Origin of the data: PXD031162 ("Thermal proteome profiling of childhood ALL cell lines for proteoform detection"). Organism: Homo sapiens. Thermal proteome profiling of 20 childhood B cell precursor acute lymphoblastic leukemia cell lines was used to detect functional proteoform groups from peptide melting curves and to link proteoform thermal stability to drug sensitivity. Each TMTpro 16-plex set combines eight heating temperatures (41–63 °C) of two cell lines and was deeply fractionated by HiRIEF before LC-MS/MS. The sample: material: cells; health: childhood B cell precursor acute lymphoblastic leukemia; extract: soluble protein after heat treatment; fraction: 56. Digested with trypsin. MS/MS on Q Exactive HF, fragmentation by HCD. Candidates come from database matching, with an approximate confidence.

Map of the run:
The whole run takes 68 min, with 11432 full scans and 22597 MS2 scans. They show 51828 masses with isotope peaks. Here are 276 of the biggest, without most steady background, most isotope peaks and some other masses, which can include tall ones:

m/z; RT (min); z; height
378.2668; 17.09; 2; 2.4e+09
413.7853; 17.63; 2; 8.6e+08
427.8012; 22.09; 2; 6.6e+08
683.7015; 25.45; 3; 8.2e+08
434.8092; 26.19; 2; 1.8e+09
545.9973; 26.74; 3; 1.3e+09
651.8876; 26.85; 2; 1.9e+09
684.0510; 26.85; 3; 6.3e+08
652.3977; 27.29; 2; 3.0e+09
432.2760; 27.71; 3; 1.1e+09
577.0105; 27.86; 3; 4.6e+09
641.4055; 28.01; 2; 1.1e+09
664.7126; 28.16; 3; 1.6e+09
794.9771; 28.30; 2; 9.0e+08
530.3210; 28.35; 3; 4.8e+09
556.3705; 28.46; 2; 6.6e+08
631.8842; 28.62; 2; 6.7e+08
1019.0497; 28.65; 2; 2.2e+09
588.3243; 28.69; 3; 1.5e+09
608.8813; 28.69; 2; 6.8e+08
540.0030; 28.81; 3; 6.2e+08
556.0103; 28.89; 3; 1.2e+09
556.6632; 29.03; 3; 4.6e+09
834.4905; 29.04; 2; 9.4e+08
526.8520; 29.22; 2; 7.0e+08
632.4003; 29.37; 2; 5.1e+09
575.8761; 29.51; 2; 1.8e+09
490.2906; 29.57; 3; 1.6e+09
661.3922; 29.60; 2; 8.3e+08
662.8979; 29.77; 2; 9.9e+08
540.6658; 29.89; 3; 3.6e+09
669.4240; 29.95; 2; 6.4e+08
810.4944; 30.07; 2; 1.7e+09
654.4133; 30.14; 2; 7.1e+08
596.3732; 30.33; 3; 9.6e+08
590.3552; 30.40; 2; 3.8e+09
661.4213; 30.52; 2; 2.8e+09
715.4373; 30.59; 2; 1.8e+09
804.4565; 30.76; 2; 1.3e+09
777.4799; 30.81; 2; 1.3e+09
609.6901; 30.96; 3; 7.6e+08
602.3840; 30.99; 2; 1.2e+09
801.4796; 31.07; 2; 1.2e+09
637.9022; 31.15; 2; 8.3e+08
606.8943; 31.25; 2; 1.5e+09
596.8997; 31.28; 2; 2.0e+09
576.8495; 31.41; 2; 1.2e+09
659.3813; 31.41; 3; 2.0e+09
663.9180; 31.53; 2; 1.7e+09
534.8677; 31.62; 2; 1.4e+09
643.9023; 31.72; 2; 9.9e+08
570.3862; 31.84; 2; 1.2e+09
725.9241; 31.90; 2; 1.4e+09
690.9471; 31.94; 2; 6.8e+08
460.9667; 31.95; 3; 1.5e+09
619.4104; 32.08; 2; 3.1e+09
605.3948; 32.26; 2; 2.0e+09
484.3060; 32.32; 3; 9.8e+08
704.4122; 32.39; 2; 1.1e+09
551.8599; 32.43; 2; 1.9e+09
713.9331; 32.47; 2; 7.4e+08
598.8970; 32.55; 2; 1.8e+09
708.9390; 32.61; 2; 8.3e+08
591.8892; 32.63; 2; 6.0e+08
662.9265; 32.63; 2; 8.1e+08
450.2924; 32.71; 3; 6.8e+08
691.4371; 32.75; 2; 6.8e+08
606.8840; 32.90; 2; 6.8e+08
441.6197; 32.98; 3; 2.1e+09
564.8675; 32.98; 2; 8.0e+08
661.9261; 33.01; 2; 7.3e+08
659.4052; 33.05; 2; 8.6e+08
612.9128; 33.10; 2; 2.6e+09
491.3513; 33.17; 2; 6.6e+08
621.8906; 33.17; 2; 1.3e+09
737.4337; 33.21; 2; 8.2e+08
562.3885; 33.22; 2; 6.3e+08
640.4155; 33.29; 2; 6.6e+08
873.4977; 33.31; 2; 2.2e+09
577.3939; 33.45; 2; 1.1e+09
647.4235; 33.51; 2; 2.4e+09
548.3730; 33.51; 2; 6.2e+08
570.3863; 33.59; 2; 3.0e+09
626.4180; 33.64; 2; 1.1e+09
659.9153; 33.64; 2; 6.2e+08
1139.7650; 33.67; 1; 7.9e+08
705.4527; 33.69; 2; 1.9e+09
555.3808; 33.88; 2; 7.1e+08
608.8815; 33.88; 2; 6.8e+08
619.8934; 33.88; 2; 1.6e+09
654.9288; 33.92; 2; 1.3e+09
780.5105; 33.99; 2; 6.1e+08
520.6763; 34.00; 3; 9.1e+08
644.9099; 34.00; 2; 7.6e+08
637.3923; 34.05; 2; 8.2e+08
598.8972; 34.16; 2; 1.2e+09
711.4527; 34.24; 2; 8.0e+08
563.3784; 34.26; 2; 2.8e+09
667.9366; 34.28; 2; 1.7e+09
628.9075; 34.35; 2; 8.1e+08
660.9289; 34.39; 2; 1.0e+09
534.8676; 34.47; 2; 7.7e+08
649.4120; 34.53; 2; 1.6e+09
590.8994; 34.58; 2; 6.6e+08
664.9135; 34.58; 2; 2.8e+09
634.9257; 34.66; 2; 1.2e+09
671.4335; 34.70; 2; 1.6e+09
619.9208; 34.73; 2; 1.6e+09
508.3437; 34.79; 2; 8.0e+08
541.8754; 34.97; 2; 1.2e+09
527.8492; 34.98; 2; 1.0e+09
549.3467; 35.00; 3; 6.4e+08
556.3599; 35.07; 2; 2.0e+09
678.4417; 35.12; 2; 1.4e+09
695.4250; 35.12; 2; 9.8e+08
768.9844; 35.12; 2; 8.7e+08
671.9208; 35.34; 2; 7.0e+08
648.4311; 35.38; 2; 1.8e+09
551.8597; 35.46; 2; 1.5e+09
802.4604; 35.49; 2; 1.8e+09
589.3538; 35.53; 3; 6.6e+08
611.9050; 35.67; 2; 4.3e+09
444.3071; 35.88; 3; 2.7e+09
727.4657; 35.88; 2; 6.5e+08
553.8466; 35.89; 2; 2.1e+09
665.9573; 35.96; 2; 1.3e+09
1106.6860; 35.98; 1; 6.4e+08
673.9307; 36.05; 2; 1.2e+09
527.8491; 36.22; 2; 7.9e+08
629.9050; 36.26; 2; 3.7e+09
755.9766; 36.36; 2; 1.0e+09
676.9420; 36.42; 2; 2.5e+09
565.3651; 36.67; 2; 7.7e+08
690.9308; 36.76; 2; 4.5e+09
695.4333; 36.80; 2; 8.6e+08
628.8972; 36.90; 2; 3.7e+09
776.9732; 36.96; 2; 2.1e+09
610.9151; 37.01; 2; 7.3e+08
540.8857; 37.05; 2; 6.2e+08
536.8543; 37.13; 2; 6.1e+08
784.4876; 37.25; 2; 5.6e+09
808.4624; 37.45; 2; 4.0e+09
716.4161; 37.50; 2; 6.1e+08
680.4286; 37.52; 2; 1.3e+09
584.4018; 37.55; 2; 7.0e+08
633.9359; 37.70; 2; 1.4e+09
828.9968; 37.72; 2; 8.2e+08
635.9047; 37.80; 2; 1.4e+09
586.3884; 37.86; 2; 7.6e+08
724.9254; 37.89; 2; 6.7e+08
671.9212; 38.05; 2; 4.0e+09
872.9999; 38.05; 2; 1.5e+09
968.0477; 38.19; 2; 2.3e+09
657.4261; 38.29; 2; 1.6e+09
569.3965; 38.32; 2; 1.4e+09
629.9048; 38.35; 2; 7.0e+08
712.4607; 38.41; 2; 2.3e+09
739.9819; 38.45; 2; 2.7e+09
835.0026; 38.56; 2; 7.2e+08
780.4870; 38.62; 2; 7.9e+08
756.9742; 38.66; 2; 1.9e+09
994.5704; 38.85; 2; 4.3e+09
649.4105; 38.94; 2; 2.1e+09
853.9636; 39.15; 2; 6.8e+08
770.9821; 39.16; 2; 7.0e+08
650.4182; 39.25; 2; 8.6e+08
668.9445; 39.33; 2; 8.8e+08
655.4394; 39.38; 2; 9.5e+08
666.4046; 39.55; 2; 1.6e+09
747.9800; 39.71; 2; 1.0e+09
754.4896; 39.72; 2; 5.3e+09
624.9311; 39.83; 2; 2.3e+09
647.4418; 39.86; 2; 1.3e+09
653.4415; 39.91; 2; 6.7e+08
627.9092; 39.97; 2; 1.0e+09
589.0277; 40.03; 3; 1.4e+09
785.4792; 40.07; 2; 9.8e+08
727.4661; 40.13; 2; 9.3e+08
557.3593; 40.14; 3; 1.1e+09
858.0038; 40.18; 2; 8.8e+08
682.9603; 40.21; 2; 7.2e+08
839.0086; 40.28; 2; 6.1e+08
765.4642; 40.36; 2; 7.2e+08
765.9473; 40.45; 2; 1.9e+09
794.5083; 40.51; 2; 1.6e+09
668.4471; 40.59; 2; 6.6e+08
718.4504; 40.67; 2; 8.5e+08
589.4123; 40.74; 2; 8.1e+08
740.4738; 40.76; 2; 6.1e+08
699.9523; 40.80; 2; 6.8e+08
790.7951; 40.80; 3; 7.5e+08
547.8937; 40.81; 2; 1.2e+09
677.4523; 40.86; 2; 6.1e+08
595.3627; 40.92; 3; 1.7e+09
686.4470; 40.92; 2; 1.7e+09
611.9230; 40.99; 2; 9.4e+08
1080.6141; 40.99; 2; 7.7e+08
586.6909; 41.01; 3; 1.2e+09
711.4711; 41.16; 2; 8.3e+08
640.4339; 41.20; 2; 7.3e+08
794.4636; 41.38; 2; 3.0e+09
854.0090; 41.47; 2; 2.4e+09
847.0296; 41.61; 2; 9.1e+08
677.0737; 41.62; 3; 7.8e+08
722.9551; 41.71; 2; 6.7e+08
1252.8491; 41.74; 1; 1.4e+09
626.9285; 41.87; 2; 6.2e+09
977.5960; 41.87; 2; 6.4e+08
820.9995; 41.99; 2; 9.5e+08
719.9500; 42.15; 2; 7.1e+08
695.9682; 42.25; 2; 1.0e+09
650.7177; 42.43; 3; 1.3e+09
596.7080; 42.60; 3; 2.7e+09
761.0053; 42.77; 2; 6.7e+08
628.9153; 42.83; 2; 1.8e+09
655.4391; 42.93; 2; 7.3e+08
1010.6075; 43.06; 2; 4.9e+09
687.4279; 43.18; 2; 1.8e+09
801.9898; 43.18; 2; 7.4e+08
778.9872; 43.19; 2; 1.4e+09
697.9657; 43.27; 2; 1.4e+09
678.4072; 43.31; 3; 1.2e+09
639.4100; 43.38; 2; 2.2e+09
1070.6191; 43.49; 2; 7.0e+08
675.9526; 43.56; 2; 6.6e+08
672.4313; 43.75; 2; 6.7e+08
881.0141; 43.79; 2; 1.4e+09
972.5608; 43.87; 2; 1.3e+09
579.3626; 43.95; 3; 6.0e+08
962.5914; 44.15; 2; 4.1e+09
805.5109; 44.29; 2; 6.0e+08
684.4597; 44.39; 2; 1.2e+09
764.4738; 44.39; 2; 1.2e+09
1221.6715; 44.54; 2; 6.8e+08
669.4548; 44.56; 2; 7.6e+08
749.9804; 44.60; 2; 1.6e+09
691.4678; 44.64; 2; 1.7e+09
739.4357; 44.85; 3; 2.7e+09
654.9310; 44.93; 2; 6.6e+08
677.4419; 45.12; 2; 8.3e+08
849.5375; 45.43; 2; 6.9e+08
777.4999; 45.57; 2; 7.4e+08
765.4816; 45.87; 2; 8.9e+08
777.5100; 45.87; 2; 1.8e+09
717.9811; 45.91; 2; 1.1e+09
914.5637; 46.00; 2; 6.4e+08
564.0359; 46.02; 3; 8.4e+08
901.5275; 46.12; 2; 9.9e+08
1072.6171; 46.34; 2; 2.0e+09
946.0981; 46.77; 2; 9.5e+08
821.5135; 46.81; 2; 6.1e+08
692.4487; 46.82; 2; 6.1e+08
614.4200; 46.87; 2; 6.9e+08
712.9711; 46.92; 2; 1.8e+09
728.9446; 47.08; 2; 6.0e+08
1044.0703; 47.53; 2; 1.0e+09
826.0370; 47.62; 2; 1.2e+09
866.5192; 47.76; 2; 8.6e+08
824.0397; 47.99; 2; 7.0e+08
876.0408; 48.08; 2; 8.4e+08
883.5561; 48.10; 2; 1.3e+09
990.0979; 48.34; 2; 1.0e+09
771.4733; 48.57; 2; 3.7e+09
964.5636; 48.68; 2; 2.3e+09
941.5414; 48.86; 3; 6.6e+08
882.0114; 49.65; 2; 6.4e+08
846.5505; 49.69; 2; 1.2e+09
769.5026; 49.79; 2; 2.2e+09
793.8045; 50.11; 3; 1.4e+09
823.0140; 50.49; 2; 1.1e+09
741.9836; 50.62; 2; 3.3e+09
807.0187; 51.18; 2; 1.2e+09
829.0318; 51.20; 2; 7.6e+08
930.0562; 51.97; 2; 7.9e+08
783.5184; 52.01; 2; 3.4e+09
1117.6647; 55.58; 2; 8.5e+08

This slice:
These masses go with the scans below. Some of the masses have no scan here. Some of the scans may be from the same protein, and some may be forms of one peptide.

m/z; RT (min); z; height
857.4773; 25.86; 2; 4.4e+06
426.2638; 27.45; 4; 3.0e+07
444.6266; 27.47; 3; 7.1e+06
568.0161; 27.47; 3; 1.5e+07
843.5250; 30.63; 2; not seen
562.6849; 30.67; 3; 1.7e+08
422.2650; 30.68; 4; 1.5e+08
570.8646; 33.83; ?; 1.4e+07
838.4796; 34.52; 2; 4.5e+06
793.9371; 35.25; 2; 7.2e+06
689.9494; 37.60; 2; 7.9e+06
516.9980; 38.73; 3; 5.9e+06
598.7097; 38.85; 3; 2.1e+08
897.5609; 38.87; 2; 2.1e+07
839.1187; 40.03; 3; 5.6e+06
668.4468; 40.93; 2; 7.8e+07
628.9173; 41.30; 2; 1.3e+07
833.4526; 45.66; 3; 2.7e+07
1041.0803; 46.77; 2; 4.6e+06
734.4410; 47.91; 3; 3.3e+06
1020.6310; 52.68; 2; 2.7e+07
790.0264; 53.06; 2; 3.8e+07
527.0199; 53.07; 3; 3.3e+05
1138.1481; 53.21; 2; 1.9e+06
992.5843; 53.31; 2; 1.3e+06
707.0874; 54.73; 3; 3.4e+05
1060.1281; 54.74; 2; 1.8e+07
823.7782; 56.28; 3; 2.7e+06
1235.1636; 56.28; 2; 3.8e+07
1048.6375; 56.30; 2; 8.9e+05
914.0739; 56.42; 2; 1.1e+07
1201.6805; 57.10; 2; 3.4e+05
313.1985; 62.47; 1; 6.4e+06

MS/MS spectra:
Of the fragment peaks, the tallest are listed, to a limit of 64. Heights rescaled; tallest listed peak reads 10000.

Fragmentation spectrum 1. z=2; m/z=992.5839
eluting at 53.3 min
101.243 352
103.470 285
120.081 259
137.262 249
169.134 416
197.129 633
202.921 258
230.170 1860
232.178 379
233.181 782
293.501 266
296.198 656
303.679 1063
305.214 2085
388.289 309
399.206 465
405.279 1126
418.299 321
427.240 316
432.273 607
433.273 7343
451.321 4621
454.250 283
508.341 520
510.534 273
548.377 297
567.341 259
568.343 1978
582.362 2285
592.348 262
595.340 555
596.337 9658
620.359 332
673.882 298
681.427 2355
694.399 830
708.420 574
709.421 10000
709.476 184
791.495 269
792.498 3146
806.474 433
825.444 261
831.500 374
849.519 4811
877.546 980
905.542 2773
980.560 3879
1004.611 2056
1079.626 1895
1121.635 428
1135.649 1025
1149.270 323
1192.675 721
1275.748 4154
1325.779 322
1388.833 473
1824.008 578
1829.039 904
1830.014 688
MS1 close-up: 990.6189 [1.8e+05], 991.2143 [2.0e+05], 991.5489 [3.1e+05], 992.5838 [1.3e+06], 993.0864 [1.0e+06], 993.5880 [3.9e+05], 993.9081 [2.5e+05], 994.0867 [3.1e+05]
Putative IDs:
1) (tmtpro)-QYLPVVMGPLMK(tmtpro) [high, 99%]
Protein: Importin-5 (IPO5, O00410)
Peak identities:
169.134	internal PV-CO
197.129	internal PV
296.198	internal PVV
305.214	tag ion
399.206	internal MGPL
405.279	a1+
427.240	internal PVVM
433.273	b1+
451.321	y1+
568.343	a2+
582.362	y2+
596.337	b2+
681.427	a3+
709.421	b3+
792.498	y4+
806.474	b4+
849.519	y5+
877.546	a5+
905.542	b5+
980.560	y6+
1004.611	b6+
1079.626	y7+
1135.649	b7+
1192.675	b8+
1275.748	y9+
1388.833	y10+

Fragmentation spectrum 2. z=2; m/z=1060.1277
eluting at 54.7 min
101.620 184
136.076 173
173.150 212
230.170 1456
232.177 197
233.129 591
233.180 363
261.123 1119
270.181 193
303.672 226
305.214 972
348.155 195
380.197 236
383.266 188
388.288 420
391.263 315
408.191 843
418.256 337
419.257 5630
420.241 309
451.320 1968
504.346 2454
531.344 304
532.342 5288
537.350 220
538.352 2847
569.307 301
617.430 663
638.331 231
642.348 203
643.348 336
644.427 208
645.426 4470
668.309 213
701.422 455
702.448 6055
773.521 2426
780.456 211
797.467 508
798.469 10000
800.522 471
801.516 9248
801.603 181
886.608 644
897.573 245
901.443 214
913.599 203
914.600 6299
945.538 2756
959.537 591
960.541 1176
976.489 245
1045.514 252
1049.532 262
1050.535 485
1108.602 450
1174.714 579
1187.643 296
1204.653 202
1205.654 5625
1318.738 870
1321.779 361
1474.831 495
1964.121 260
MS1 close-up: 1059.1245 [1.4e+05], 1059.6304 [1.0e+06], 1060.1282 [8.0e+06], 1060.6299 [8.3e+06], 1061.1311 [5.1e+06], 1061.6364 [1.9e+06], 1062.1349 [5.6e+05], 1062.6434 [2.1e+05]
Putative IDs:
1) (tmtpro)-NIIGVIPYFPYSK(tmtpro) [high, 99%]
Protein: Phosphoribosyl pyrophosphate synthase-associated protein 1 (PRPSAP1, Q14558)
Peak identities:
136.076	imm. Y
233.129	internal PY-CO
261.123	internal PY
270.181	internal IGV
305.214	tag ion
348.155	internal PYS
383.266	internal IIGV
391.263	a1+
408.191	internal PYF
419.257	b1+
451.320	y1+
504.346	a2+
532.342	b2+
538.352	y2+
617.430	a3+
645.426	b3+
668.309	internal PYFPY
701.422	y3+
702.448	b4+
773.521	a5+
780.456	y4-H2O+
798.469	y4+
801.516	b5+
886.608	a6+
897.573	b6-NH3+
914.600	b6+
945.538	y5+
1108.602	y6+
1174.714	b8+
1187.643	y7-H2O+
1205.654	y7+
1318.738	y8+
1321.779	b9+
1474.831	y10+

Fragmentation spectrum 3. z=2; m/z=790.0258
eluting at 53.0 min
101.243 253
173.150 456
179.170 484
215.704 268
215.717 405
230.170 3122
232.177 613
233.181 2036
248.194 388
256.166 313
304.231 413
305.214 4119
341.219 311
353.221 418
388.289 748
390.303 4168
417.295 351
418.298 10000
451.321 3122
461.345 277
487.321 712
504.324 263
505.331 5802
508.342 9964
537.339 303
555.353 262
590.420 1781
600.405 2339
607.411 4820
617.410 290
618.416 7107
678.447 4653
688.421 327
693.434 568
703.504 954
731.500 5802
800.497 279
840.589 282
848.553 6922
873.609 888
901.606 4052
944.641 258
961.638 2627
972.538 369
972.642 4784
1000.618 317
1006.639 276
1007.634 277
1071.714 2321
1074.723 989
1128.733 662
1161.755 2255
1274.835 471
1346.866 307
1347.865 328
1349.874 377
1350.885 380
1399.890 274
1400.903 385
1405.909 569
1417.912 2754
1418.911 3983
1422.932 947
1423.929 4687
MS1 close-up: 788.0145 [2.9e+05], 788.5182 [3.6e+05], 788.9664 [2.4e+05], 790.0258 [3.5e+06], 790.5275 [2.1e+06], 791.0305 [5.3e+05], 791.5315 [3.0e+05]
Putative IDs:
1) (tmtpro)-ISLIGLAVGK(tmtpro) [high, 99%]
Protein: Importin-5 (IPO5, O00410)
Peak identities:
305.214	tag ion
341.219	internal GLAV
390.303	a1+
418.298	b1+
451.321	y1+
487.321	b2-H2O+
505.331	b2+
508.342	y2+
590.420	a3+
600.405	b3-H2O+
607.411	y3+
618.416	b3+
678.447	y4+
703.504	a4+
731.500	b4+
848.553	y6+
873.609	a6+
901.606	b6+
944.641	a7+
961.638	y7+
972.642	b7+
1071.714	b8+
1074.723	y8+
1128.733	b9+
1161.755	y9+

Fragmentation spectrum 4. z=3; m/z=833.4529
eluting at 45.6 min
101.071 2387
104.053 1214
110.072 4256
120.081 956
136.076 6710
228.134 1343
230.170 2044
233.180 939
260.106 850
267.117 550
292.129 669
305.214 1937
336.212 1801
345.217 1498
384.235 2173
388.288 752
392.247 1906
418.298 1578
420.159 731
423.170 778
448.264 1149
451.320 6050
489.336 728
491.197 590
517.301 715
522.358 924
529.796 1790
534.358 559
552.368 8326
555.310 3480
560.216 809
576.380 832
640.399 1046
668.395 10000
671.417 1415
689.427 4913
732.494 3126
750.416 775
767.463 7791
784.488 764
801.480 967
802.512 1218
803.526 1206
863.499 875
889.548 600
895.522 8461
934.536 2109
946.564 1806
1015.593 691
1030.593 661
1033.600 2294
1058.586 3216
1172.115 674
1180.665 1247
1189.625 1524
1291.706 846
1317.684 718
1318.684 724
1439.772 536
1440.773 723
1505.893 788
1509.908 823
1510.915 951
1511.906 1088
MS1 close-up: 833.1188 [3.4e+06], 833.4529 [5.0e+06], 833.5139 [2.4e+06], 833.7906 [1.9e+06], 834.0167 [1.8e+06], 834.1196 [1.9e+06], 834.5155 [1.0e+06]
Putative IDs:
1) (tmtpro)-SYLVQYMQFSGSLHTK(tmtpro) as its M+1 isotope [high, 99%]
Protein: Regulator of nonsense transcripts 1 (UPF1, Q92900)
Peak identities:
101.071	imm. Q
104.053	imm. M
110.072	imm. H
120.081	imm. F
136.076	imm. Y
228.134	internal VQ
260.106	internal MQ
292.129	internal QY
305.214	tag ion
336.212	y3-H2O++
345.217	y3++
392.247	b1+
423.170	internal QYM
451.320	y1+
517.301	y7++
534.358	y2-H2O+
552.368	y2+
555.310	b2+
640.399	a3+
668.395	b3+
671.417	y3-H2O+
689.427	y3+
767.463	b4+
802.512	y4+
889.548	y5+
895.522	b5+
946.564	y6+
1015.593	y7-H2O+
1030.593	a6+
1033.600	y7+
1058.586	b6+
1180.665	y8+
1189.625	b7+
1291.706	y9-NH3+
1317.684	b8+
1318.684	b8+ isotope
1439.772	y10+
1440.773	y10+ isotope

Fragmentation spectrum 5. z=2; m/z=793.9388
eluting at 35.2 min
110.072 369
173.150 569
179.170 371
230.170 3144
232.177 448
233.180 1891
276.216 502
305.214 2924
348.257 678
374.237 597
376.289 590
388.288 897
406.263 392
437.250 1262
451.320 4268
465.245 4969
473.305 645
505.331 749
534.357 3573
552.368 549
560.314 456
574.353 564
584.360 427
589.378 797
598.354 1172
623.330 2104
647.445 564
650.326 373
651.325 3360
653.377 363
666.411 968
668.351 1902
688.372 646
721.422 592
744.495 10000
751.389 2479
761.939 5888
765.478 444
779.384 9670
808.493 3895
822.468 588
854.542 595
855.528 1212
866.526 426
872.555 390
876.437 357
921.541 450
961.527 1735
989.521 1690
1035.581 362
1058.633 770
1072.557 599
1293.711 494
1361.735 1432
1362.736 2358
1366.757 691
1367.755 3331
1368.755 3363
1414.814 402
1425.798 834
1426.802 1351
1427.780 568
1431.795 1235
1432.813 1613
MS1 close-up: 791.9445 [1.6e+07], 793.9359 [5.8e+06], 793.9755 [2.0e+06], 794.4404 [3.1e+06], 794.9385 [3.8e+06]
Putative IDs:
1) (tmtpro)-C(cam)WQPIM(ox)K(tmtpro) [high, 99%]
Protein: Septin-9 (SEPTIN9, Q9UHD8)
Peak identities:
305.214	tag ion
437.250	a1+
451.320	y1+
465.245	b1+
534.357	y2-CH4SO+
598.354	y2+
623.330	a2+
647.445	y3-CH4SO+
651.325	b2+
744.495	y4-CH4SO+
751.389	a3+
761.939	precursor-CH4SO++
779.384	b3+
808.493	y4+
872.555	y5-CH4SO+
876.437	b4+
961.527	a5+
989.521	b5+
1058.633	y6-CH4SO+
1072.557	b6-CH4SO+

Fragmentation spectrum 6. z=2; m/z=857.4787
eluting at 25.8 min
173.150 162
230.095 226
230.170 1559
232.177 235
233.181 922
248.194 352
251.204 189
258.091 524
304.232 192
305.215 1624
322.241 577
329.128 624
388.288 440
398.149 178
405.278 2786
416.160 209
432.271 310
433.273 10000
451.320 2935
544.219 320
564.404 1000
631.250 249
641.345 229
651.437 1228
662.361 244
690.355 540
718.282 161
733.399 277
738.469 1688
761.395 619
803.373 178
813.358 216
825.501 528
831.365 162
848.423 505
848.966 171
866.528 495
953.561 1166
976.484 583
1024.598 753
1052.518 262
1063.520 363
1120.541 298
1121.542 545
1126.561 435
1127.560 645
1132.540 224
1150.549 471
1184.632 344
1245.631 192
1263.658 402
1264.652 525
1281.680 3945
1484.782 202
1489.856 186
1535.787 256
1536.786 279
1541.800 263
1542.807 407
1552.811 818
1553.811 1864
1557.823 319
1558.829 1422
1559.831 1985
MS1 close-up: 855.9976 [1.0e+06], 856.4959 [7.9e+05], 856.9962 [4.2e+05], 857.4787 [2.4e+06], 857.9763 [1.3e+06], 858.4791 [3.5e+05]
Putative IDs:
1) (tmtpro)-QPC(cam)ASQSSLK(tmtpro) [high, 99%]
Protein: Regulator of nonsense transcripts 1 (UPF1, Q92900)
Peak identities:
230.095	internal PC(cam)-CO
258.091	internal PC(cam)
305.215	tag ion
329.128	internal PC(cam)A
405.278	a1+
416.160	internal PC(cam)AS
433.273	b1+
451.320	y1+
544.219	internal PC(cam)ASQ
564.404	y2+
631.250	internal PC(cam)ASQS
641.345	y9++
651.437	y3+
662.361	a3+
690.355	b3+
733.399	a4+
738.469	y4+
761.395	b4+
848.423	b5+
848.966	precursor-NH3++
866.528	y5+
953.561	y6+
976.484	b6+
1024.598	y7+
1063.520	b7+
1132.540	b8-H2O+
1150.549	b8+
1184.632	y8+
1245.631	b9-H2O+
1264.652	y9-NH3+
1281.680	y9+

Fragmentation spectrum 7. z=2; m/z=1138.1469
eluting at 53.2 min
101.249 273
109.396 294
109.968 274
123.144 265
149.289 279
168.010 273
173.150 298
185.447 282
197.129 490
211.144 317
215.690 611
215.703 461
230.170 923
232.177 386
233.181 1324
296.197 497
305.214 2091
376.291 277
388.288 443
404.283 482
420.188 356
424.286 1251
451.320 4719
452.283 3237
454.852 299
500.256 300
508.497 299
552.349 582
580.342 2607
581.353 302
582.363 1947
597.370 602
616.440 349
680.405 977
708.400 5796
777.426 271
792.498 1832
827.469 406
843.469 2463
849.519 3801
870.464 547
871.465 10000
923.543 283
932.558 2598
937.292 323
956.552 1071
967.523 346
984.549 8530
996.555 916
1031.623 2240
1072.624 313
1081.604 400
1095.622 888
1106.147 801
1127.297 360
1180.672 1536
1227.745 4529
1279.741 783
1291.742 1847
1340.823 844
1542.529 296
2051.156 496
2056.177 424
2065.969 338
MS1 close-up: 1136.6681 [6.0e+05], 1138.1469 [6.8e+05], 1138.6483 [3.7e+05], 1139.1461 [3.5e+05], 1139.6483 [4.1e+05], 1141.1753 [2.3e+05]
Relative to scan 1, this peptide measures about 291.13 Da heavier. Shared peaks include that scan's y1+, y2+, y4+ and y5+.
Putative IDs:
1) (tmtpro)-FQQYLPVVM(ox)GPLMK(tmtpro) [high, 99%]
Protein: Importin-5 (IPO5, O00410)
Peak identities:
197.129	internal PV
211.144	internal LP
296.197	internal PVV
305.214	tag ion
420.188	internal QQY
424.286	a1+
451.320	y1+
452.283	b1+
500.256	internal PVVM(ox)G
552.349	a2+
580.342	b2+
582.363	y2+
680.405	a3+
708.400	b3+
792.498	y4+
843.469	a4+
849.519	y5+
871.465	b4+
932.558	y6-CH4SO+
956.552	a5+
967.523	b5-NH3+
984.549	b5+
996.555	y6+
1031.623	y7-CH4SO+
1081.604	b6+
1095.622	y7+
1106.147	precursor-CH4SO++
1180.672	b7+
1227.745	y9-CH4SO+
1279.741	b8+
1291.742	y9+
1340.823	y10-CH4SO+

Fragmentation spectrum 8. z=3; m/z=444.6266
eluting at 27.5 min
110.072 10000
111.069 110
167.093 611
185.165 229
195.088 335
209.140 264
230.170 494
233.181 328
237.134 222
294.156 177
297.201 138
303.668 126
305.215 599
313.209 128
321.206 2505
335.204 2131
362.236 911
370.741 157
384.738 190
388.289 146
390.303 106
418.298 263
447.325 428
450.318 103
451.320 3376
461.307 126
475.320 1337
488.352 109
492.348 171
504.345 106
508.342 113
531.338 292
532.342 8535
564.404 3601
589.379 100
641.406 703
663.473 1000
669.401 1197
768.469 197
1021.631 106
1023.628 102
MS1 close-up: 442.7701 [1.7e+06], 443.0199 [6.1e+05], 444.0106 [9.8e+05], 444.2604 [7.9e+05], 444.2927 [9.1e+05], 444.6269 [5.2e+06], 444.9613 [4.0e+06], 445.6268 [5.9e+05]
Putative IDs:
1) (tmtpro)-GIGHVIK(tmtpro) [high, 99%]
Protein: Regulator of nonsense transcripts 1 (UPF1, Q92900)
Peak identities:
110.072	imm. H
167.093	internal GH-CO
195.088	internal GH
209.140	internal HV-CO
237.134	internal HV
294.156	internal GHV
305.215	tag ion
335.204	b4++
362.236	b1+
384.738	b5++
447.325	a2+
451.320	y1+
475.320	b2+
504.345	a3+
532.342	b3+
564.404	y2+
641.406	a4+
663.473	y3+
669.401	b4+
768.469	b5+

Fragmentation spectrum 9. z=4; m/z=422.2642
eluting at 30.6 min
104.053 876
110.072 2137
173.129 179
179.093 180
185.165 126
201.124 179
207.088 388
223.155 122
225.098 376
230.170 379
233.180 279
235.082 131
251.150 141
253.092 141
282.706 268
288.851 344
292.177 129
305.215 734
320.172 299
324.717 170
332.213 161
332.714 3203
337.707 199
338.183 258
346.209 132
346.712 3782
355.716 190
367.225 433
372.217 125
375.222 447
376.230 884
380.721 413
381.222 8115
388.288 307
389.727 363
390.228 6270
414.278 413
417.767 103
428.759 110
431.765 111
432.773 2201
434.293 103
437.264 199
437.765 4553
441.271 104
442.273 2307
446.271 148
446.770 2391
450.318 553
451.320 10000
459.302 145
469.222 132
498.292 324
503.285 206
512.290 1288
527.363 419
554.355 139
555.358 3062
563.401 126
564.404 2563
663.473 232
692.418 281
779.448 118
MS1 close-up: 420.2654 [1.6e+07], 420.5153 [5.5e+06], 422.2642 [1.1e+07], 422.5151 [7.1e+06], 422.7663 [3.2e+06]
Putative IDs:
1) (tmtpro)-HLHSIMVLK(tmtpro) [high, 99%]
Protein: Importin-5 (IPO5, O00410)
Peak identities:
104.053	imm. M
110.072	imm. H
173.129	internal SI-CO
201.124	internal SI
207.088	internal HS-H2O
223.155	internal LH-CO
225.098	internal HS
251.150	internal LH
282.706	y2++
305.215	tag ion
320.172	internal LHS-H2O
337.707	b3-H2O++
338.183	internal LHS
346.712	b3++
381.222	b4-H2O++
390.228	b4++
414.278	a1+
417.767	precursor-H2O++++
434.293	y1-NH3+
437.765	b5-H2O++
442.273	b1+
446.770	b5++
451.320	y1+
469.222	internal HSIM
503.285	b6-H2O++
512.290	b6++
527.363	a2+
555.358	b2+
564.404	y2+
663.473	y3+
692.418	b3+
779.448	b4+

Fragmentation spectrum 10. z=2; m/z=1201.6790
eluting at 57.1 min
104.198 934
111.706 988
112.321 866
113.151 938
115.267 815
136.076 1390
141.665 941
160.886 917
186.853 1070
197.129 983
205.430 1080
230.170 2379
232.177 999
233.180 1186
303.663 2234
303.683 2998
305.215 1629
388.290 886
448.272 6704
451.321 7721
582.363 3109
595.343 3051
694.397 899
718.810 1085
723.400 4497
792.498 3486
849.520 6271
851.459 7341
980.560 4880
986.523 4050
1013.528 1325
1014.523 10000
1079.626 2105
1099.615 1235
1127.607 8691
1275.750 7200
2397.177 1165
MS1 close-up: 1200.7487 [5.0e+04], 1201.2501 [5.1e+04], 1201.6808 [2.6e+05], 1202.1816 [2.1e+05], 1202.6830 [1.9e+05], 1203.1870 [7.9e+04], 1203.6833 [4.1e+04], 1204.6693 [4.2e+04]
Against scan 1, the neutral mass is about 418.19 Da heavier. Shared peaks include that scan's y1+, y2+, y4+, y5+, y6+, y7+ and y9+. Shifted by that mass: that scan's b1+ to 851.459 (b4+ here), b2+ to 1014.523 (b5+ here), b3+ to 1127.607 (b6+ here).
Putative IDs:
1) (tmtpro)-E(me)FQQYLPVVMGPLMK(tmtpro) [fairly high, 90%]
Protein: Importin-5 (IPO5, O00410)
Peak identities:
136.076	imm. Y
197.129	internal PV
305.215	tag ion
448.272	b1+
451.321	y1+
582.363	y2+
595.343	b2+
723.400	b3+
792.498	y4+
849.520	y5+
851.459	b4+
980.560	y6+
986.523	a5+
1014.523	b5+
1079.626	y7+
1099.615	a6+
1127.607	b6+
1275.750	y9+

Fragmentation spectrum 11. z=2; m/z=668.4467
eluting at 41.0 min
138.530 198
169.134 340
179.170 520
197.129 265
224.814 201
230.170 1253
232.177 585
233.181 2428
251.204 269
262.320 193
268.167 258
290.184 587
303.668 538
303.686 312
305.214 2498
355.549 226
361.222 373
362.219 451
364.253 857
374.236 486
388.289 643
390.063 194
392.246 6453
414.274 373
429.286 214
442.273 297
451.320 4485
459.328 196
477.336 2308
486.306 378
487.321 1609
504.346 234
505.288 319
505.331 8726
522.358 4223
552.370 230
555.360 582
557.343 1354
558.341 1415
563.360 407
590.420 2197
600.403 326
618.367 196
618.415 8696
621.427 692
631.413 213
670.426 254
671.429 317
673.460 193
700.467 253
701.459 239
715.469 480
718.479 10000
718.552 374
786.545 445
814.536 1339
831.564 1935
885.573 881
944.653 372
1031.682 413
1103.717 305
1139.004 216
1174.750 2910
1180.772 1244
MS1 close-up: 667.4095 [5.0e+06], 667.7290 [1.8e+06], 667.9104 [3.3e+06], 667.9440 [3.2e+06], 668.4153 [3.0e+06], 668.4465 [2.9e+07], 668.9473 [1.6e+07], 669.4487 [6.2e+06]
Putative IDs:
1) (tmtpro)-SLLPVAK(tmtpro) [high, 99%]
Protein: UTP--glucose-1-phosphate uridylyltransferase (UGP2, Q16851)
Peak identities:
169.134	internal PV-CO
197.129	internal PV
268.167	internal PVA
305.214	tag ion
364.253	a1+
392.246	b1+
451.320	y1+
477.336	a2+
487.321	b2-H2O+
504.346	y2-H2O+
505.331	b2+
522.358	y2+
590.420	a3+
600.403	b3-H2O+
618.415	b3+
621.427	y3+
700.467	y4-H2O+
701.459	y4-NH3+
715.469	b4+
718.479	y4+
786.545	a5+
814.536	b5+
831.564	y5+
885.573	b6+
944.653	y6+

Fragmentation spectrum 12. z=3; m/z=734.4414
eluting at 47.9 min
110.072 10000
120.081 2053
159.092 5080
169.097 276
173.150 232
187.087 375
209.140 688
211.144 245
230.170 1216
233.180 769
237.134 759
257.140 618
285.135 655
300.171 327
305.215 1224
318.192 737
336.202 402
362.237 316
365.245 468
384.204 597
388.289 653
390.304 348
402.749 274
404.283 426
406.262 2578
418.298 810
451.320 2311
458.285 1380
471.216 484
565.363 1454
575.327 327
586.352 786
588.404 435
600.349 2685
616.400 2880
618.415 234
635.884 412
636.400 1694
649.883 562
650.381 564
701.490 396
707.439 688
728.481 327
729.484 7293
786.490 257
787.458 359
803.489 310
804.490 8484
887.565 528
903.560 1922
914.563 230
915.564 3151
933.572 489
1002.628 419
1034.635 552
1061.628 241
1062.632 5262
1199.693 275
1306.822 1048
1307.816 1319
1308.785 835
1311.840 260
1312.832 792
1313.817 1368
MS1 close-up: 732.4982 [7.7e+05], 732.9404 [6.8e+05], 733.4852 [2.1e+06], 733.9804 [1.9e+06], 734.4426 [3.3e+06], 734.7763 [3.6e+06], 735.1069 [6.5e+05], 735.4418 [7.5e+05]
Putative IDs:
1) (tmtpro)-TPIIWFHVVPAANK(tmtpro) [high, 99%]
Protein: Partitioning defective 3 homolog (PARD3, Q8TEW0)
Peak identities:
110.072	imm. H
120.081	imm. F
159.092	imm. W
169.097	internal PA
209.140	internal HV-CO
211.144	internal PI
237.134	internal HV
257.140	internal FH-CO
285.135	internal FH
300.171	internal IW
305.215	tag ion
336.202	internal HVV
384.204	internal FHV
402.749	y5++
406.262	b1+
451.320	y1+
471.216	internal WFH
565.363	y2+
588.404	a3+
600.349	b7++
616.400	b3+
636.400	y3+
649.883	b8++
650.381	b8++ isotope
701.490	a4+
707.439	y4+
729.484	b4+
787.458	y5-NH3+
804.490	y5+
887.565	a5+
903.560	y6+
915.564	b5+
1002.628	y7+
1034.635	a6+
1062.632	b6+
1199.693	b7+

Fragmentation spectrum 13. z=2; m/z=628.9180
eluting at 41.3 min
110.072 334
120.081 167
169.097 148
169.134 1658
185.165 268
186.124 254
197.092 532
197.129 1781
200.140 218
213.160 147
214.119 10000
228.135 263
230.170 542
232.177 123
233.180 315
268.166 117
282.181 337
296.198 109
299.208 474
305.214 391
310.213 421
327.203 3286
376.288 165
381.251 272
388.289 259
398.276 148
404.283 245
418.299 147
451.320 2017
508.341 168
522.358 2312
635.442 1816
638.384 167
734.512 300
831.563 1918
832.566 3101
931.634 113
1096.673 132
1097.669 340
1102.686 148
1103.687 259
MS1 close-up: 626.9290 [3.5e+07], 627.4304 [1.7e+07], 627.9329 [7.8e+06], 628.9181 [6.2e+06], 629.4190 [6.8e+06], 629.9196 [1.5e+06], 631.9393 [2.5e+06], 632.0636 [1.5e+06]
Putative IDs:
1) VNIVPVIAK(tmtpro) [high, 99%]
Protein: Septin-9 (SEPTIN9, Q9UHD8) (or a close relative)
Peak identities:
169.134	internal VP-CO
185.165	internal IV-CO
186.124	a2+
197.092	b2-NH3+
197.129	internal VP
200.140	internal NI-CO
213.160	internal IV
214.119	b2+
228.135	internal NI
296.198	internal VPV
299.208	a3+
305.214	tag ion
310.213	internal IVP
327.203	b3+
381.251	internal PVIA
451.320	y1+
522.358	y2+
635.442	y3+
734.512	y4+
831.563	y5+

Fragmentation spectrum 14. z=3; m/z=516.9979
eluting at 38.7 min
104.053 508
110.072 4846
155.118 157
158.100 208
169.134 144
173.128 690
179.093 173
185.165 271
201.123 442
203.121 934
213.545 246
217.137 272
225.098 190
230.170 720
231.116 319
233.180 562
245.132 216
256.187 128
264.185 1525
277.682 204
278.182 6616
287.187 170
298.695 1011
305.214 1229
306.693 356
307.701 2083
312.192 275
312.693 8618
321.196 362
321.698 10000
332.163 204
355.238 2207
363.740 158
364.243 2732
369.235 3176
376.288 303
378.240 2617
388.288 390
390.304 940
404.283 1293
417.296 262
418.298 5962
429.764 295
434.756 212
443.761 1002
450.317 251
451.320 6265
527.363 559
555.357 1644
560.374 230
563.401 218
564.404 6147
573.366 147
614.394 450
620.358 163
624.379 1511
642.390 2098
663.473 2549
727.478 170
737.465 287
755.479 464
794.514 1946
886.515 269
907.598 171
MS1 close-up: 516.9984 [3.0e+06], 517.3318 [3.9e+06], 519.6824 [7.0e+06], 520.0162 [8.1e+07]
Against scan 9, the neutral mass is about 137.06 Da lighter. Recurring here: that scan's y1+, y2+ and y3+. Moved by the same mass, divided by the ion's charge: that scan's b2+ to 418.298 (b1+ here), b3+ to 555.357 (b2+ here), b3++ to 278.182 (b2++ here), b4+ to 642.390 (b3+ here), b4++ to 321.698 (b3++ here).
Putative IDs:
1) (tmtpro)-LHSIMVLK(tmtpro) [high, 99%]
Protein: Importin-5 (IPO5, O00410)
Peak identities:
104.053	imm. M
110.072	imm. H
173.128	internal SI-CO
201.123	internal SI
203.121	internal MV-CO
217.137	internal IM-CO
225.098	internal HS
231.116	internal MV
245.132	internal IM
278.182	b2++
305.214	tag ion
312.693	b3-H2O++
321.698	b3++
332.163	internal SIM
369.235	b4-H2O++
378.240	b4++
390.304	a1+
418.298	b1+
434.756	b5-H2O++
443.761	b5++
451.320	y1+
527.363	a2+
555.357	b2+
564.404	y2+
614.394	a3+
624.379	b3-H2O+
642.390	b3+
663.473	y3+
727.478	a4+
737.465	b4-H2O+
755.479	b4+
794.514	y4+
886.515	b5+
907.598	y5+

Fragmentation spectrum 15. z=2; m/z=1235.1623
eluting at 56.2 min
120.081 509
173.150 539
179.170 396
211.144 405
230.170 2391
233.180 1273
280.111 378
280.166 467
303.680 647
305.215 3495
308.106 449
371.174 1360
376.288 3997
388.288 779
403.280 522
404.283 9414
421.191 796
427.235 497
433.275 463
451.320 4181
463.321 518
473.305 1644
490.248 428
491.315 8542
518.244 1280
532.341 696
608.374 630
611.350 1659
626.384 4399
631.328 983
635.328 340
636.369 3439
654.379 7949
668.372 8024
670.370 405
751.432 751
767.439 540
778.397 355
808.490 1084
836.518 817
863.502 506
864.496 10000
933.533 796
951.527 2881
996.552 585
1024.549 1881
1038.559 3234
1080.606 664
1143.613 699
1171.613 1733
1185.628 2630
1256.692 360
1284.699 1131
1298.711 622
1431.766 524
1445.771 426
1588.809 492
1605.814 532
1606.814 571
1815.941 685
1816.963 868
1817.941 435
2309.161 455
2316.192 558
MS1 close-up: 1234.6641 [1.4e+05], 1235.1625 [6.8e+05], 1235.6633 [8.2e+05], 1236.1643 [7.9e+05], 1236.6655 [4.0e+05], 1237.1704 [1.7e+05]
Putative IDs:
1) (tmtpro)-VSYPLC(cam)FIFSSPVGC(cam)K(tmtpro) [high, 99%]
Protein: Glia maturation factor beta (GMFB, P60983) (or a close relative)
Peak identities:
120.081	imm. F
211.144	internal PL
280.111	internal C(cam)F-CO
305.215	tag ion
308.106	internal C(cam)F
371.174	internal PLC(cam)
376.288	a1+
404.283	b1+
421.191	internal LC(cam)F
451.320	y1+
463.321	a2+
473.305	b2-H2O+
491.315	b2+
518.244	internal PLC(cam)F
611.350	y2+
626.384	a3+
631.328	internal PLC(cam)FI
636.369	b3-H2O+
654.379	b3+
668.372	y3+
751.432	b4+
767.439	y4+
778.397	internal PLC(cam)FIF
864.496	y5+
951.527	y6+
996.552	a6+
1024.549	b6+
1038.559	y7+
1143.613	a7+
1171.613	b7+
1185.628	y8+
1284.699	b8+
1298.711	y9+
1431.766	b9+
1445.771	y10+
1815.941	y13+

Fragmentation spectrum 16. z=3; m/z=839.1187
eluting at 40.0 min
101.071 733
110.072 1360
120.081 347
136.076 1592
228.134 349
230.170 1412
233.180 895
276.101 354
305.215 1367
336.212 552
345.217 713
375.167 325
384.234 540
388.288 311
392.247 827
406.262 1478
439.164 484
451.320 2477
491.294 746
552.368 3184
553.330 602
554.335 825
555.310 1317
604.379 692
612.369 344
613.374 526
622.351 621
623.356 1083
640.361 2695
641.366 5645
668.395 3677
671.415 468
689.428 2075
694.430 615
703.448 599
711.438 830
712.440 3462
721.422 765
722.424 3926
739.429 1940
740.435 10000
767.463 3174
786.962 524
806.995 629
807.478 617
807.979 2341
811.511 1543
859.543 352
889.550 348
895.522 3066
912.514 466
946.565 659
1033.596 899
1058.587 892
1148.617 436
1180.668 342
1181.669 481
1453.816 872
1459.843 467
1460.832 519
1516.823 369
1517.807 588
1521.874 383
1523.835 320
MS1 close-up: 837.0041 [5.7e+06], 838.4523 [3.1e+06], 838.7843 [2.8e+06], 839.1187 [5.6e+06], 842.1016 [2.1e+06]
Putative IDs:
1) (tmtpro)-SYLVQYM(ox)QFSGSLHTK(tmtpro) as its M+2 isotope [high, 99%]
Protein: Regulator of nonsense transcripts 1 (UPF1, Q92900)
Peak identities:
101.071	imm. Q
110.072	imm. H
120.081	imm. F
136.076	imm. Y
305.215	tag ion
336.212	y3-H2O++
345.217	y3++
392.247	b1+
439.164	internal QYM(ox)
451.320	y1+
552.368	y2+
555.310	b2+
668.395	b3+
671.415	y3-H2O+
689.428	y3+
767.463	b4+
889.550	y5+
895.522	b5+
946.565	y6+
1033.596	y7+
1058.587	b6+
1180.668	y8+
1181.669	y8+ isotope

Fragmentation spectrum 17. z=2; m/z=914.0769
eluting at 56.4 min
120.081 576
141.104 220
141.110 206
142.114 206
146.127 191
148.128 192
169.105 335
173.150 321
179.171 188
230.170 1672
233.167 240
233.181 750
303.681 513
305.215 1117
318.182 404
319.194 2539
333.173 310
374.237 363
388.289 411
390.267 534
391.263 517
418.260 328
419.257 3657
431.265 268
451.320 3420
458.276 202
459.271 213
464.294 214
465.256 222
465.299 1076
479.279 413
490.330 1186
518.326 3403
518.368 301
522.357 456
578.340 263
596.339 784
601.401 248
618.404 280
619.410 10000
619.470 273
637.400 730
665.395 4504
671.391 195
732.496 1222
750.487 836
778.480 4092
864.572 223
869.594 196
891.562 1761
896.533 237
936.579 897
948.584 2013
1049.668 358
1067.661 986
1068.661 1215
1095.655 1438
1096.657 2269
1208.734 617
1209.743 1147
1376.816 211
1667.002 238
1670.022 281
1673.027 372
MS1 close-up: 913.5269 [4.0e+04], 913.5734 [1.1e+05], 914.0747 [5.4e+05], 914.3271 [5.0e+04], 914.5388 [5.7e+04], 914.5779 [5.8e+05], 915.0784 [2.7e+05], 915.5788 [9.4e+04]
Putative IDs:
1) (tmtpro)-NVFLLGFIPAK(tmtpro) [high, 99%]
Protein: Regulator of nonsense transcripts 1 (UPF1, Q92900)
Peak identities:
120.081	imm. F
305.215	tag ion
318.182	internal LGF
391.263	a1+
419.257	b1+
431.265	internal FLLG
451.320	y1+
490.330	a2+
518.326	b2+
522.357	y2+
601.401	y3-H2O+
619.410	y3+
637.400	a3+
665.395	b3+
732.496	y4+
750.487	a4+
778.480	b4+
891.562	b5+
936.579	y6+
948.584	b6+
1049.668	y7+
1067.661	a7+
1068.661	a7+ isotope
1095.655	b7+
1208.734	b8+
1376.816	b10+

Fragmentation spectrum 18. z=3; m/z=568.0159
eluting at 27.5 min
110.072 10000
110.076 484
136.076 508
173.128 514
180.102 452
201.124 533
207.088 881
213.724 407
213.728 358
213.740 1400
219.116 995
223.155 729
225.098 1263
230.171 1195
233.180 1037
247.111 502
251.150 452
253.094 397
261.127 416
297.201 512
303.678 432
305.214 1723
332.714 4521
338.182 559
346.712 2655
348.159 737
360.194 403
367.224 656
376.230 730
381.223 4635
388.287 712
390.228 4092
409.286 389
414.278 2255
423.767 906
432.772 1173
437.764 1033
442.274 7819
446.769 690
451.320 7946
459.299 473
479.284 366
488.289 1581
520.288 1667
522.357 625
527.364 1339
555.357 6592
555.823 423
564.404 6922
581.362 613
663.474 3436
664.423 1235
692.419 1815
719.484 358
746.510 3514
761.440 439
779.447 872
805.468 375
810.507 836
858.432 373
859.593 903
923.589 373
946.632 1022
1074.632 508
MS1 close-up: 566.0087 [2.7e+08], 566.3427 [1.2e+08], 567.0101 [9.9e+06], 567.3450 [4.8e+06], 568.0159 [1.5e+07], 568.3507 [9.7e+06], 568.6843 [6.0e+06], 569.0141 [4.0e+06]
Relative to scan 9, this peptide measures about 16.00 Da heavier. The peaks in common include that scan's b3+, b3++, b4+, b4++, b5++, y1+, y2+ and y3+. Shifted by that mass, divided by the ion's charge: scan 9's b6++ to 520.288.
Putative IDs:
1) (tmtpro)-HLHSIM(ox)VLK(tmtpro) [high, 99%]
Protein: Importin-5 (IPO5, O00410)
Peak identities:
110.072	imm. H
173.128	internal SI-CO
201.124	internal SI
207.088	internal HS-H2O
219.116	internal M(ox)V-CO
223.155	internal LH-CO
225.098	internal HS
247.111	internal M(ox)V
251.150	internal LH
261.127	internal IM(ox)
305.214	tag ion
338.182	internal LHS
346.712	b3++
348.159	internal SIM(ox)
360.194	internal IM(ox)V
381.223	b4-H2O++
390.228	b4++
414.278	a1+
437.764	b5-H2O++
442.274	b1+
446.769	b5++
451.320	y1+
520.288	b6++
527.364	a2+
555.357	b2+
564.404	y2+
663.474	y3+
664.423	a3+
692.419	b3+
746.510	y4-CH4SO+
761.440	b4-H2O+
779.447	b4+
810.507	y4+
859.593	y5-CH4SO+
923.589	y5+
946.632	y6-CH4SO+
1074.632	b7-CH4SO+

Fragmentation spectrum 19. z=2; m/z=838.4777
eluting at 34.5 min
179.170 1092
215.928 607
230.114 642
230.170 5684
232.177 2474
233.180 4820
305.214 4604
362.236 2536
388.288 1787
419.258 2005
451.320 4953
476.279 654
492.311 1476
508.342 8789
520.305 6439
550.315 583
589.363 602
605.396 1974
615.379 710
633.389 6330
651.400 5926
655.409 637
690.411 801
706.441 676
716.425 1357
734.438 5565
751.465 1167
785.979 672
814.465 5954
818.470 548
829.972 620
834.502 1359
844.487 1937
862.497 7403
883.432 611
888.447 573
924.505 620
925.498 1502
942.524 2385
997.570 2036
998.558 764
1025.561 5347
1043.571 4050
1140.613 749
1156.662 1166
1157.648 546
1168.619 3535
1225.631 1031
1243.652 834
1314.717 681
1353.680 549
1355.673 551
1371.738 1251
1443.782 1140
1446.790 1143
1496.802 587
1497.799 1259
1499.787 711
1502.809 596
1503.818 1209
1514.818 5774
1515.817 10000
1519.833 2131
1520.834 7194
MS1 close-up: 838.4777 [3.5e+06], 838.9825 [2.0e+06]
Putative IDs:
1) (tmtpro)-GGTLTQYE(me)GK(tmtpro) [fairly high, 90%]
Protein: UTP--glucose-1-phosphate uridylyltransferase (UGP2, Q16851)
Peak identities:
230.114	internal TQ
305.214	tag ion
362.236	b1+
419.258	b2+
451.320	y1+
492.311	a3+
508.342	y2+
520.305	b3+
605.396	a4+
615.379	b4-H2O+
633.389	b4+
651.400	y3+
706.441	a5+
716.425	b5-H2O+
734.438	b5+
814.465	y4+
829.972	precursor-NH3++
834.502	a6+
844.487	b6-H2O+
862.497	b6+
924.505	y5-H2O+
925.498	y5-NH3+
942.524	y5+
997.570	a7+
1025.561	b7+
1043.571	y6+
1156.662	y7+
1168.619	b8+
1225.631	b9+
1314.717	y9+

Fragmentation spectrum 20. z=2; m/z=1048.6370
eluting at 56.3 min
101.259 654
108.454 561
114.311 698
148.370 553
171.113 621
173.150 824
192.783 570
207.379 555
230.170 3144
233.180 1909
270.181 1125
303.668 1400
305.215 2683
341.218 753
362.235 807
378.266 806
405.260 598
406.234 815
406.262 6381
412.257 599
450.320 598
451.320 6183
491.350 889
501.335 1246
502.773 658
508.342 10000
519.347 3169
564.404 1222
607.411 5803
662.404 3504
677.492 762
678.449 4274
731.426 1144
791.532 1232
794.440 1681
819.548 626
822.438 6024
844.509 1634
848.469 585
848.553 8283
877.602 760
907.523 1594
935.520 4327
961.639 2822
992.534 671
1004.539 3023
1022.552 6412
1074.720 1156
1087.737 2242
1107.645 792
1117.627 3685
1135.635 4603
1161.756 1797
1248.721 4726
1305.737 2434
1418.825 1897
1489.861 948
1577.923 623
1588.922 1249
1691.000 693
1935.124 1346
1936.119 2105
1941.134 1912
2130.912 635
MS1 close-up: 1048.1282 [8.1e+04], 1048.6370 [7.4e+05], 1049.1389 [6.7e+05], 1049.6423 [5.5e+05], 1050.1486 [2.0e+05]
Against scan 3, the neutral mass is about 517.22 Da heavier. Recurring here: that scan's y1+, y2+, y3+, y4+, y6+, y7+, y8+ and y9+. Shifted by that mass: that scan's b1+ to 935.520 (b5+ here), b2+ to 1022.552 (b6+ here), b3+ to 1135.635 (b7+ here), b4+ to 1248.721 (b8+ here), b6+ to 1418.825 (b10+ here).
Putative IDs:
1) (tmtpro)-TIE(me)C(cam)ISLIGLAVGK(tmtpro) [fairly high, 90%]
Protein: Importin-5 (IPO5, O00410)
Peak identities:
171.113	internal IG
305.215	tag ion
341.218	internal GLAV
378.266	a1+
406.262	b1+
451.320	y1+
491.350	a2+
501.335	b2-H2O+
508.342	y2+
519.347	b2+
607.411	y3+
662.404	b3+
678.449	y4+
791.532	y5+
794.440	a4+
822.438	b4+
848.553	y6+
907.523	a5+
935.520	b5+
961.639	y7+
1004.539	b6-H2O+
1022.552	b6+
1074.720	y8+
1107.645	a7+
1117.627	b7-H2O+
1135.635	b7+
1161.756	y9+
1248.721	b8+
1305.737	b9+
1418.825	b10+
1489.861	b11+
1577.923	y12+
1588.922	b12+
1691.000	y13+

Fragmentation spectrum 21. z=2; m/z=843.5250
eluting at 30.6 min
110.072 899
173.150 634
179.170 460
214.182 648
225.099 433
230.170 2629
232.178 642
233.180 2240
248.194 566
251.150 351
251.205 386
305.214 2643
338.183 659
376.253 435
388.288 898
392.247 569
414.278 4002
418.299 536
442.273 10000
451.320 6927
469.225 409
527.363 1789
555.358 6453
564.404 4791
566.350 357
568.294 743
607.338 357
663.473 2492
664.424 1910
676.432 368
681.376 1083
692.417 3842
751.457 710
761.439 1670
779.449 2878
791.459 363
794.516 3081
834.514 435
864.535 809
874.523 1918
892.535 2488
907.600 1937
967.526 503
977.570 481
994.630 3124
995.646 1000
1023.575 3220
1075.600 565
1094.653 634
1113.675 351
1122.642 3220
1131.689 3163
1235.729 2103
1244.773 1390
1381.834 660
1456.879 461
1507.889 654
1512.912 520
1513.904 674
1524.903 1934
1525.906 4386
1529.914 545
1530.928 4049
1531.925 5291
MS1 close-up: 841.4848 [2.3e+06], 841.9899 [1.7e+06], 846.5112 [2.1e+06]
Same neutral mass as scan 9, in a different charge state and at about the same time. The peaks in common include that scan's b1+, b2+, b3+, b4+, y1+, y2+ and y3+.
Putative IDs:
1) (tmtpro)-HLHSIMVLK(tmtpro) [high, 99%]
Protein: Importin-5 (IPO5, O00410)
Peak identities:
110.072	imm. H
225.099	internal HS
251.150	internal LH
305.214	tag ion
338.183	internal LHS
414.278	a1+
442.273	b1+
451.320	y1+
469.225	internal HSIM
527.363	a2+
555.358	b2+
564.404	y2+
566.350	y7++
663.473	y3+
664.424	a3+
692.417	b3+
751.457	a4+
761.439	b4-H2O+
779.449	b4+
794.516	y4+
834.514	precursor-H2O++
864.535	a5+
874.523	b5-H2O+
892.535	b5+
907.600	y5+
994.630	y6+
1023.575	b6+
1094.653	a7+
1113.675	y7-H2O+
1122.642	b7+
1131.689	y7+
1235.729	b8+
1244.773	y8+

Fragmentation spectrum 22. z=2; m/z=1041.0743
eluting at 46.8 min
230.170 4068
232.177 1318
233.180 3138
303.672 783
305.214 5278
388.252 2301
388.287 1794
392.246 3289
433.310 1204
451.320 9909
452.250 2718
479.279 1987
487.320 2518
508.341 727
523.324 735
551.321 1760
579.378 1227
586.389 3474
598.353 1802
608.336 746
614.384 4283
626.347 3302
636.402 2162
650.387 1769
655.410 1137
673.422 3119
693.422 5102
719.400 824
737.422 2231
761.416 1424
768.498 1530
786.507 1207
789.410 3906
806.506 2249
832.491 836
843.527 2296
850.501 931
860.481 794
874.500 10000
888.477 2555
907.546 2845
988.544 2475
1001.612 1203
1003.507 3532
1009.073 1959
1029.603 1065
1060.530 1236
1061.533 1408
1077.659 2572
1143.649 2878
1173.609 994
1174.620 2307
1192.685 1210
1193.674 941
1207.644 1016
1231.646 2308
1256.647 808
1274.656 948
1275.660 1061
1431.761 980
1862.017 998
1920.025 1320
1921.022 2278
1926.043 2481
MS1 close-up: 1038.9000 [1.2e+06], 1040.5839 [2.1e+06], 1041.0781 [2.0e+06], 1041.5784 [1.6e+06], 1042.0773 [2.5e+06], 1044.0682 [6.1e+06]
Putative IDs:
1) (tmtpro)-M(ox)VVSIGWNPYYK(tmtpro) [high, 99%]
Protein: Riboflavin kinase (RFK, Q969G6)
Peak identities:
305.214	tag ion
433.310	y1-H2O+
451.320	y1+
452.250	b1+
487.320	b2-CH4SO+
523.324	a2+
551.321	b2+
586.389	b3-CH4SO+
614.384	y2+
650.387	b3+
673.422	b4-CH4SO+
737.422	b4+
786.507	b5-CH4SO+
832.491	b5-H2O+
843.527	b6-CH4SO+
850.501	b5+
874.500	y4+
988.544	y5+
1009.073	precursor-CH4SO++
1029.603	b7-CH4SO+
1143.649	b8-CH4SO+
1174.620	y6+
1207.644	b8+
1231.646	y7+
1431.761	y9+

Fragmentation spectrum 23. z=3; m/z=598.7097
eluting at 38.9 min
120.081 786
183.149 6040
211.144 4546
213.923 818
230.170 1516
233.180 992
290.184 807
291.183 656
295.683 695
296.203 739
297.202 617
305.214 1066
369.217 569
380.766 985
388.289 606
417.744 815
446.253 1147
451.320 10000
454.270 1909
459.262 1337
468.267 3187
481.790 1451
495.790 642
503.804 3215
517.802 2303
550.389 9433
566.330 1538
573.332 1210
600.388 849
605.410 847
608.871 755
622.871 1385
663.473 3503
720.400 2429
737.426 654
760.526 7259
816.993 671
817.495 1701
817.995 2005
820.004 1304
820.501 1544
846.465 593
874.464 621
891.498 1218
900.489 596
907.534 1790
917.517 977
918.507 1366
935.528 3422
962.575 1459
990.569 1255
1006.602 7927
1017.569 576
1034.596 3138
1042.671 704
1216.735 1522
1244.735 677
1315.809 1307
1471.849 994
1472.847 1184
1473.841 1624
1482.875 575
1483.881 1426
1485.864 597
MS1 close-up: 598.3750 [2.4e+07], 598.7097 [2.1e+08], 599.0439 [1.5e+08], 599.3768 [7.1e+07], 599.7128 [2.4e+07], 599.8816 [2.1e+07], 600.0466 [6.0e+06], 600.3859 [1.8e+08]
Putative IDs:
1) (tmtpro)-REFPTVPLVK(tmtpro) [high, 99%]
Protein: UTP--glucose-1-phosphate uridylyltransferase (UGP2, Q16851)
Peak identities:
120.081	imm. F
183.149	internal PL-CO
211.144	internal PL
295.683	b2++
305.214	tag ion
369.217	b3++
380.766	y4++
417.744	b4++
451.320	y1+
459.262	b5-H2O++
468.267	b5++
517.802	b6++
550.389	y2+
566.330	b7++
573.332	b2-NH3+
622.871	b8++
663.473	y3+
720.400	b3-NH3+
737.426	b3+
760.526	y4+
907.534	a5+
917.517	b5-H2O+
918.507	b5-NH3+
935.528	b5+
1006.602	a6+
1017.569	b6-NH3+
1034.596	b6+
1216.735	a8+
1244.735	b8+

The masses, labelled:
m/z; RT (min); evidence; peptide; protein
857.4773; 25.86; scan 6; (tmtpro)-QPC(cam)ASQSSLK(tmtpro); UPF1
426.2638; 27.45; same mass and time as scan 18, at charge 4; (tmtpro)-HLHSIM(ox)VLK(tmtpro); IPO5
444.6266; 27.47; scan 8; (tmtpro)-GIGHVIK(tmtpro); UPF1
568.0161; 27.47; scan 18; (tmtpro)-HLHSIM(ox)VLK(tmtpro); IPO5
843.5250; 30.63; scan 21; (tmtpro)-HLHSIMVLK(tmtpro); IPO5
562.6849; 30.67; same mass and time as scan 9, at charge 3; (tmtpro)-HLHSIMVLK(tmtpro); IPO5
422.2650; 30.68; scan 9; (tmtpro)-HLHSIMVLK(tmtpro); IPO5
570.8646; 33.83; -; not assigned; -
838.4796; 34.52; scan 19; (tmtpro)-GGTLTQYE(me)GK(tmtpro); UGP2
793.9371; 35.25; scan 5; (tmtpro)-C(cam)WQPIM(ox)K(tmtpro); SEPTIN9
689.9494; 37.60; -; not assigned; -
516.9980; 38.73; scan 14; (tmtpro)-LHSIMVLK(tmtpro); IPO5
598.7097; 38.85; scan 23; (tmtpro)-REFPTVPLVK(tmtpro); UGP2
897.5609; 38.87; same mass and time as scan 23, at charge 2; (tmtpro)-REFPTVPLVK(tmtpro); UGP2
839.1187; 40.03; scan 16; (tmtpro)-SYLVQYM(ox)QFSGSLHTK(tmtpro) as its M+2 isotope; UPF1
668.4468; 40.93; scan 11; (tmtpro)-SLLPVAK(tmtpro); UGP2
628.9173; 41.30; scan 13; VNIVPVIAK(tmtpro); SEPTIN9 (or a close relative)
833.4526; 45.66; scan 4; (tmtpro)-SYLVQYMQFSGSLHTK(tmtpro) as its M+1 isotope; UPF1
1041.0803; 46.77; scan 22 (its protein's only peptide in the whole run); (tmtpro)-M(ox)VVSIGWNPYYK(tmtpro); RFK (rests on one peptide)
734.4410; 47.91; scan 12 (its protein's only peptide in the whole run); (tmtpro)-TPIIWFHVVPAANK(tmtpro); PARD3 (rests on one peptide)
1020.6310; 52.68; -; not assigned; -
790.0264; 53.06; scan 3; (tmtpro)-ISLIGLAVGK(tmtpro); IPO5
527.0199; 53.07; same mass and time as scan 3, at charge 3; (tmtpro)-ISLIGLAVGK(tmtpro); IPO5
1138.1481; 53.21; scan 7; (tmtpro)-FQQYLPVVM(ox)GPLMK(tmtpro); IPO5
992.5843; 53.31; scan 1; (tmtpro)-QYLPVVMGPLMK(tmtpro); IPO5
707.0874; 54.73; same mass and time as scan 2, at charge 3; (tmtpro)-NIIGVIPYFPYSK(tmtpro); PRPSAP1
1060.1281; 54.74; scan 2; (tmtpro)-NIIGVIPYFPYSK(tmtpro); PRPSAP1
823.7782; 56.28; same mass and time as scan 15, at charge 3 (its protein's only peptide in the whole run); (tmtpro)-VSYPLC(cam)FIFSSPVGC(cam)K(tmtpro); GMFB (or a close relative) (rests on one peptide)
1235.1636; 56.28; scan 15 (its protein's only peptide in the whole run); (tmtpro)-VSYPLC(cam)FIFSSPVGC(cam)K(tmtpro); GMFB (or a close relative) (rests on one peptide)
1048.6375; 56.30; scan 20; (tmtpro)-TIE(me)C(cam)ISLIGLAVGK(tmtpro); IPO5
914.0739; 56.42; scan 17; (tmtpro)-NVFLLGFIPAK(tmtpro); UPF1
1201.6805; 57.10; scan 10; (tmtpro)-E(me)FQQYLPVVMGPLMK(tmtpro); IPO5
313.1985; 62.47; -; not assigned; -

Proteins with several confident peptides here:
- Scans 1, 3, 7, 9, 10, 14, 18, 20 and 21: 7 peptides of Importin-5 (IPO5, O00410). These scans cover residues 488-496, 557-570 and 618-632 of its 1097 residues.
- Scans 4, 6, 8, 16 and 17: 4 peptides of Regulator of nonsense transcripts 1 (UPF1, Q92900). These scans cover residues 190-200, 211-220, 387-393 and 812-827 of its 1129 residues.
- Scans 5 and 13: 2 peptides of Septin-9 (SEPTIN9, Q9UHD8). These scans cover residues 375-381 and 437-445 of its 586 residues. 1 of the peptides could also come from a close relative.
- Scans 11, 19 and 23: 3 peptides of UTP--glucose-1-phosphate uridylyltransferase (UGP2, Q16851). These scans cover residues 200-206, 292-301 and 422-431 of its 508 residues.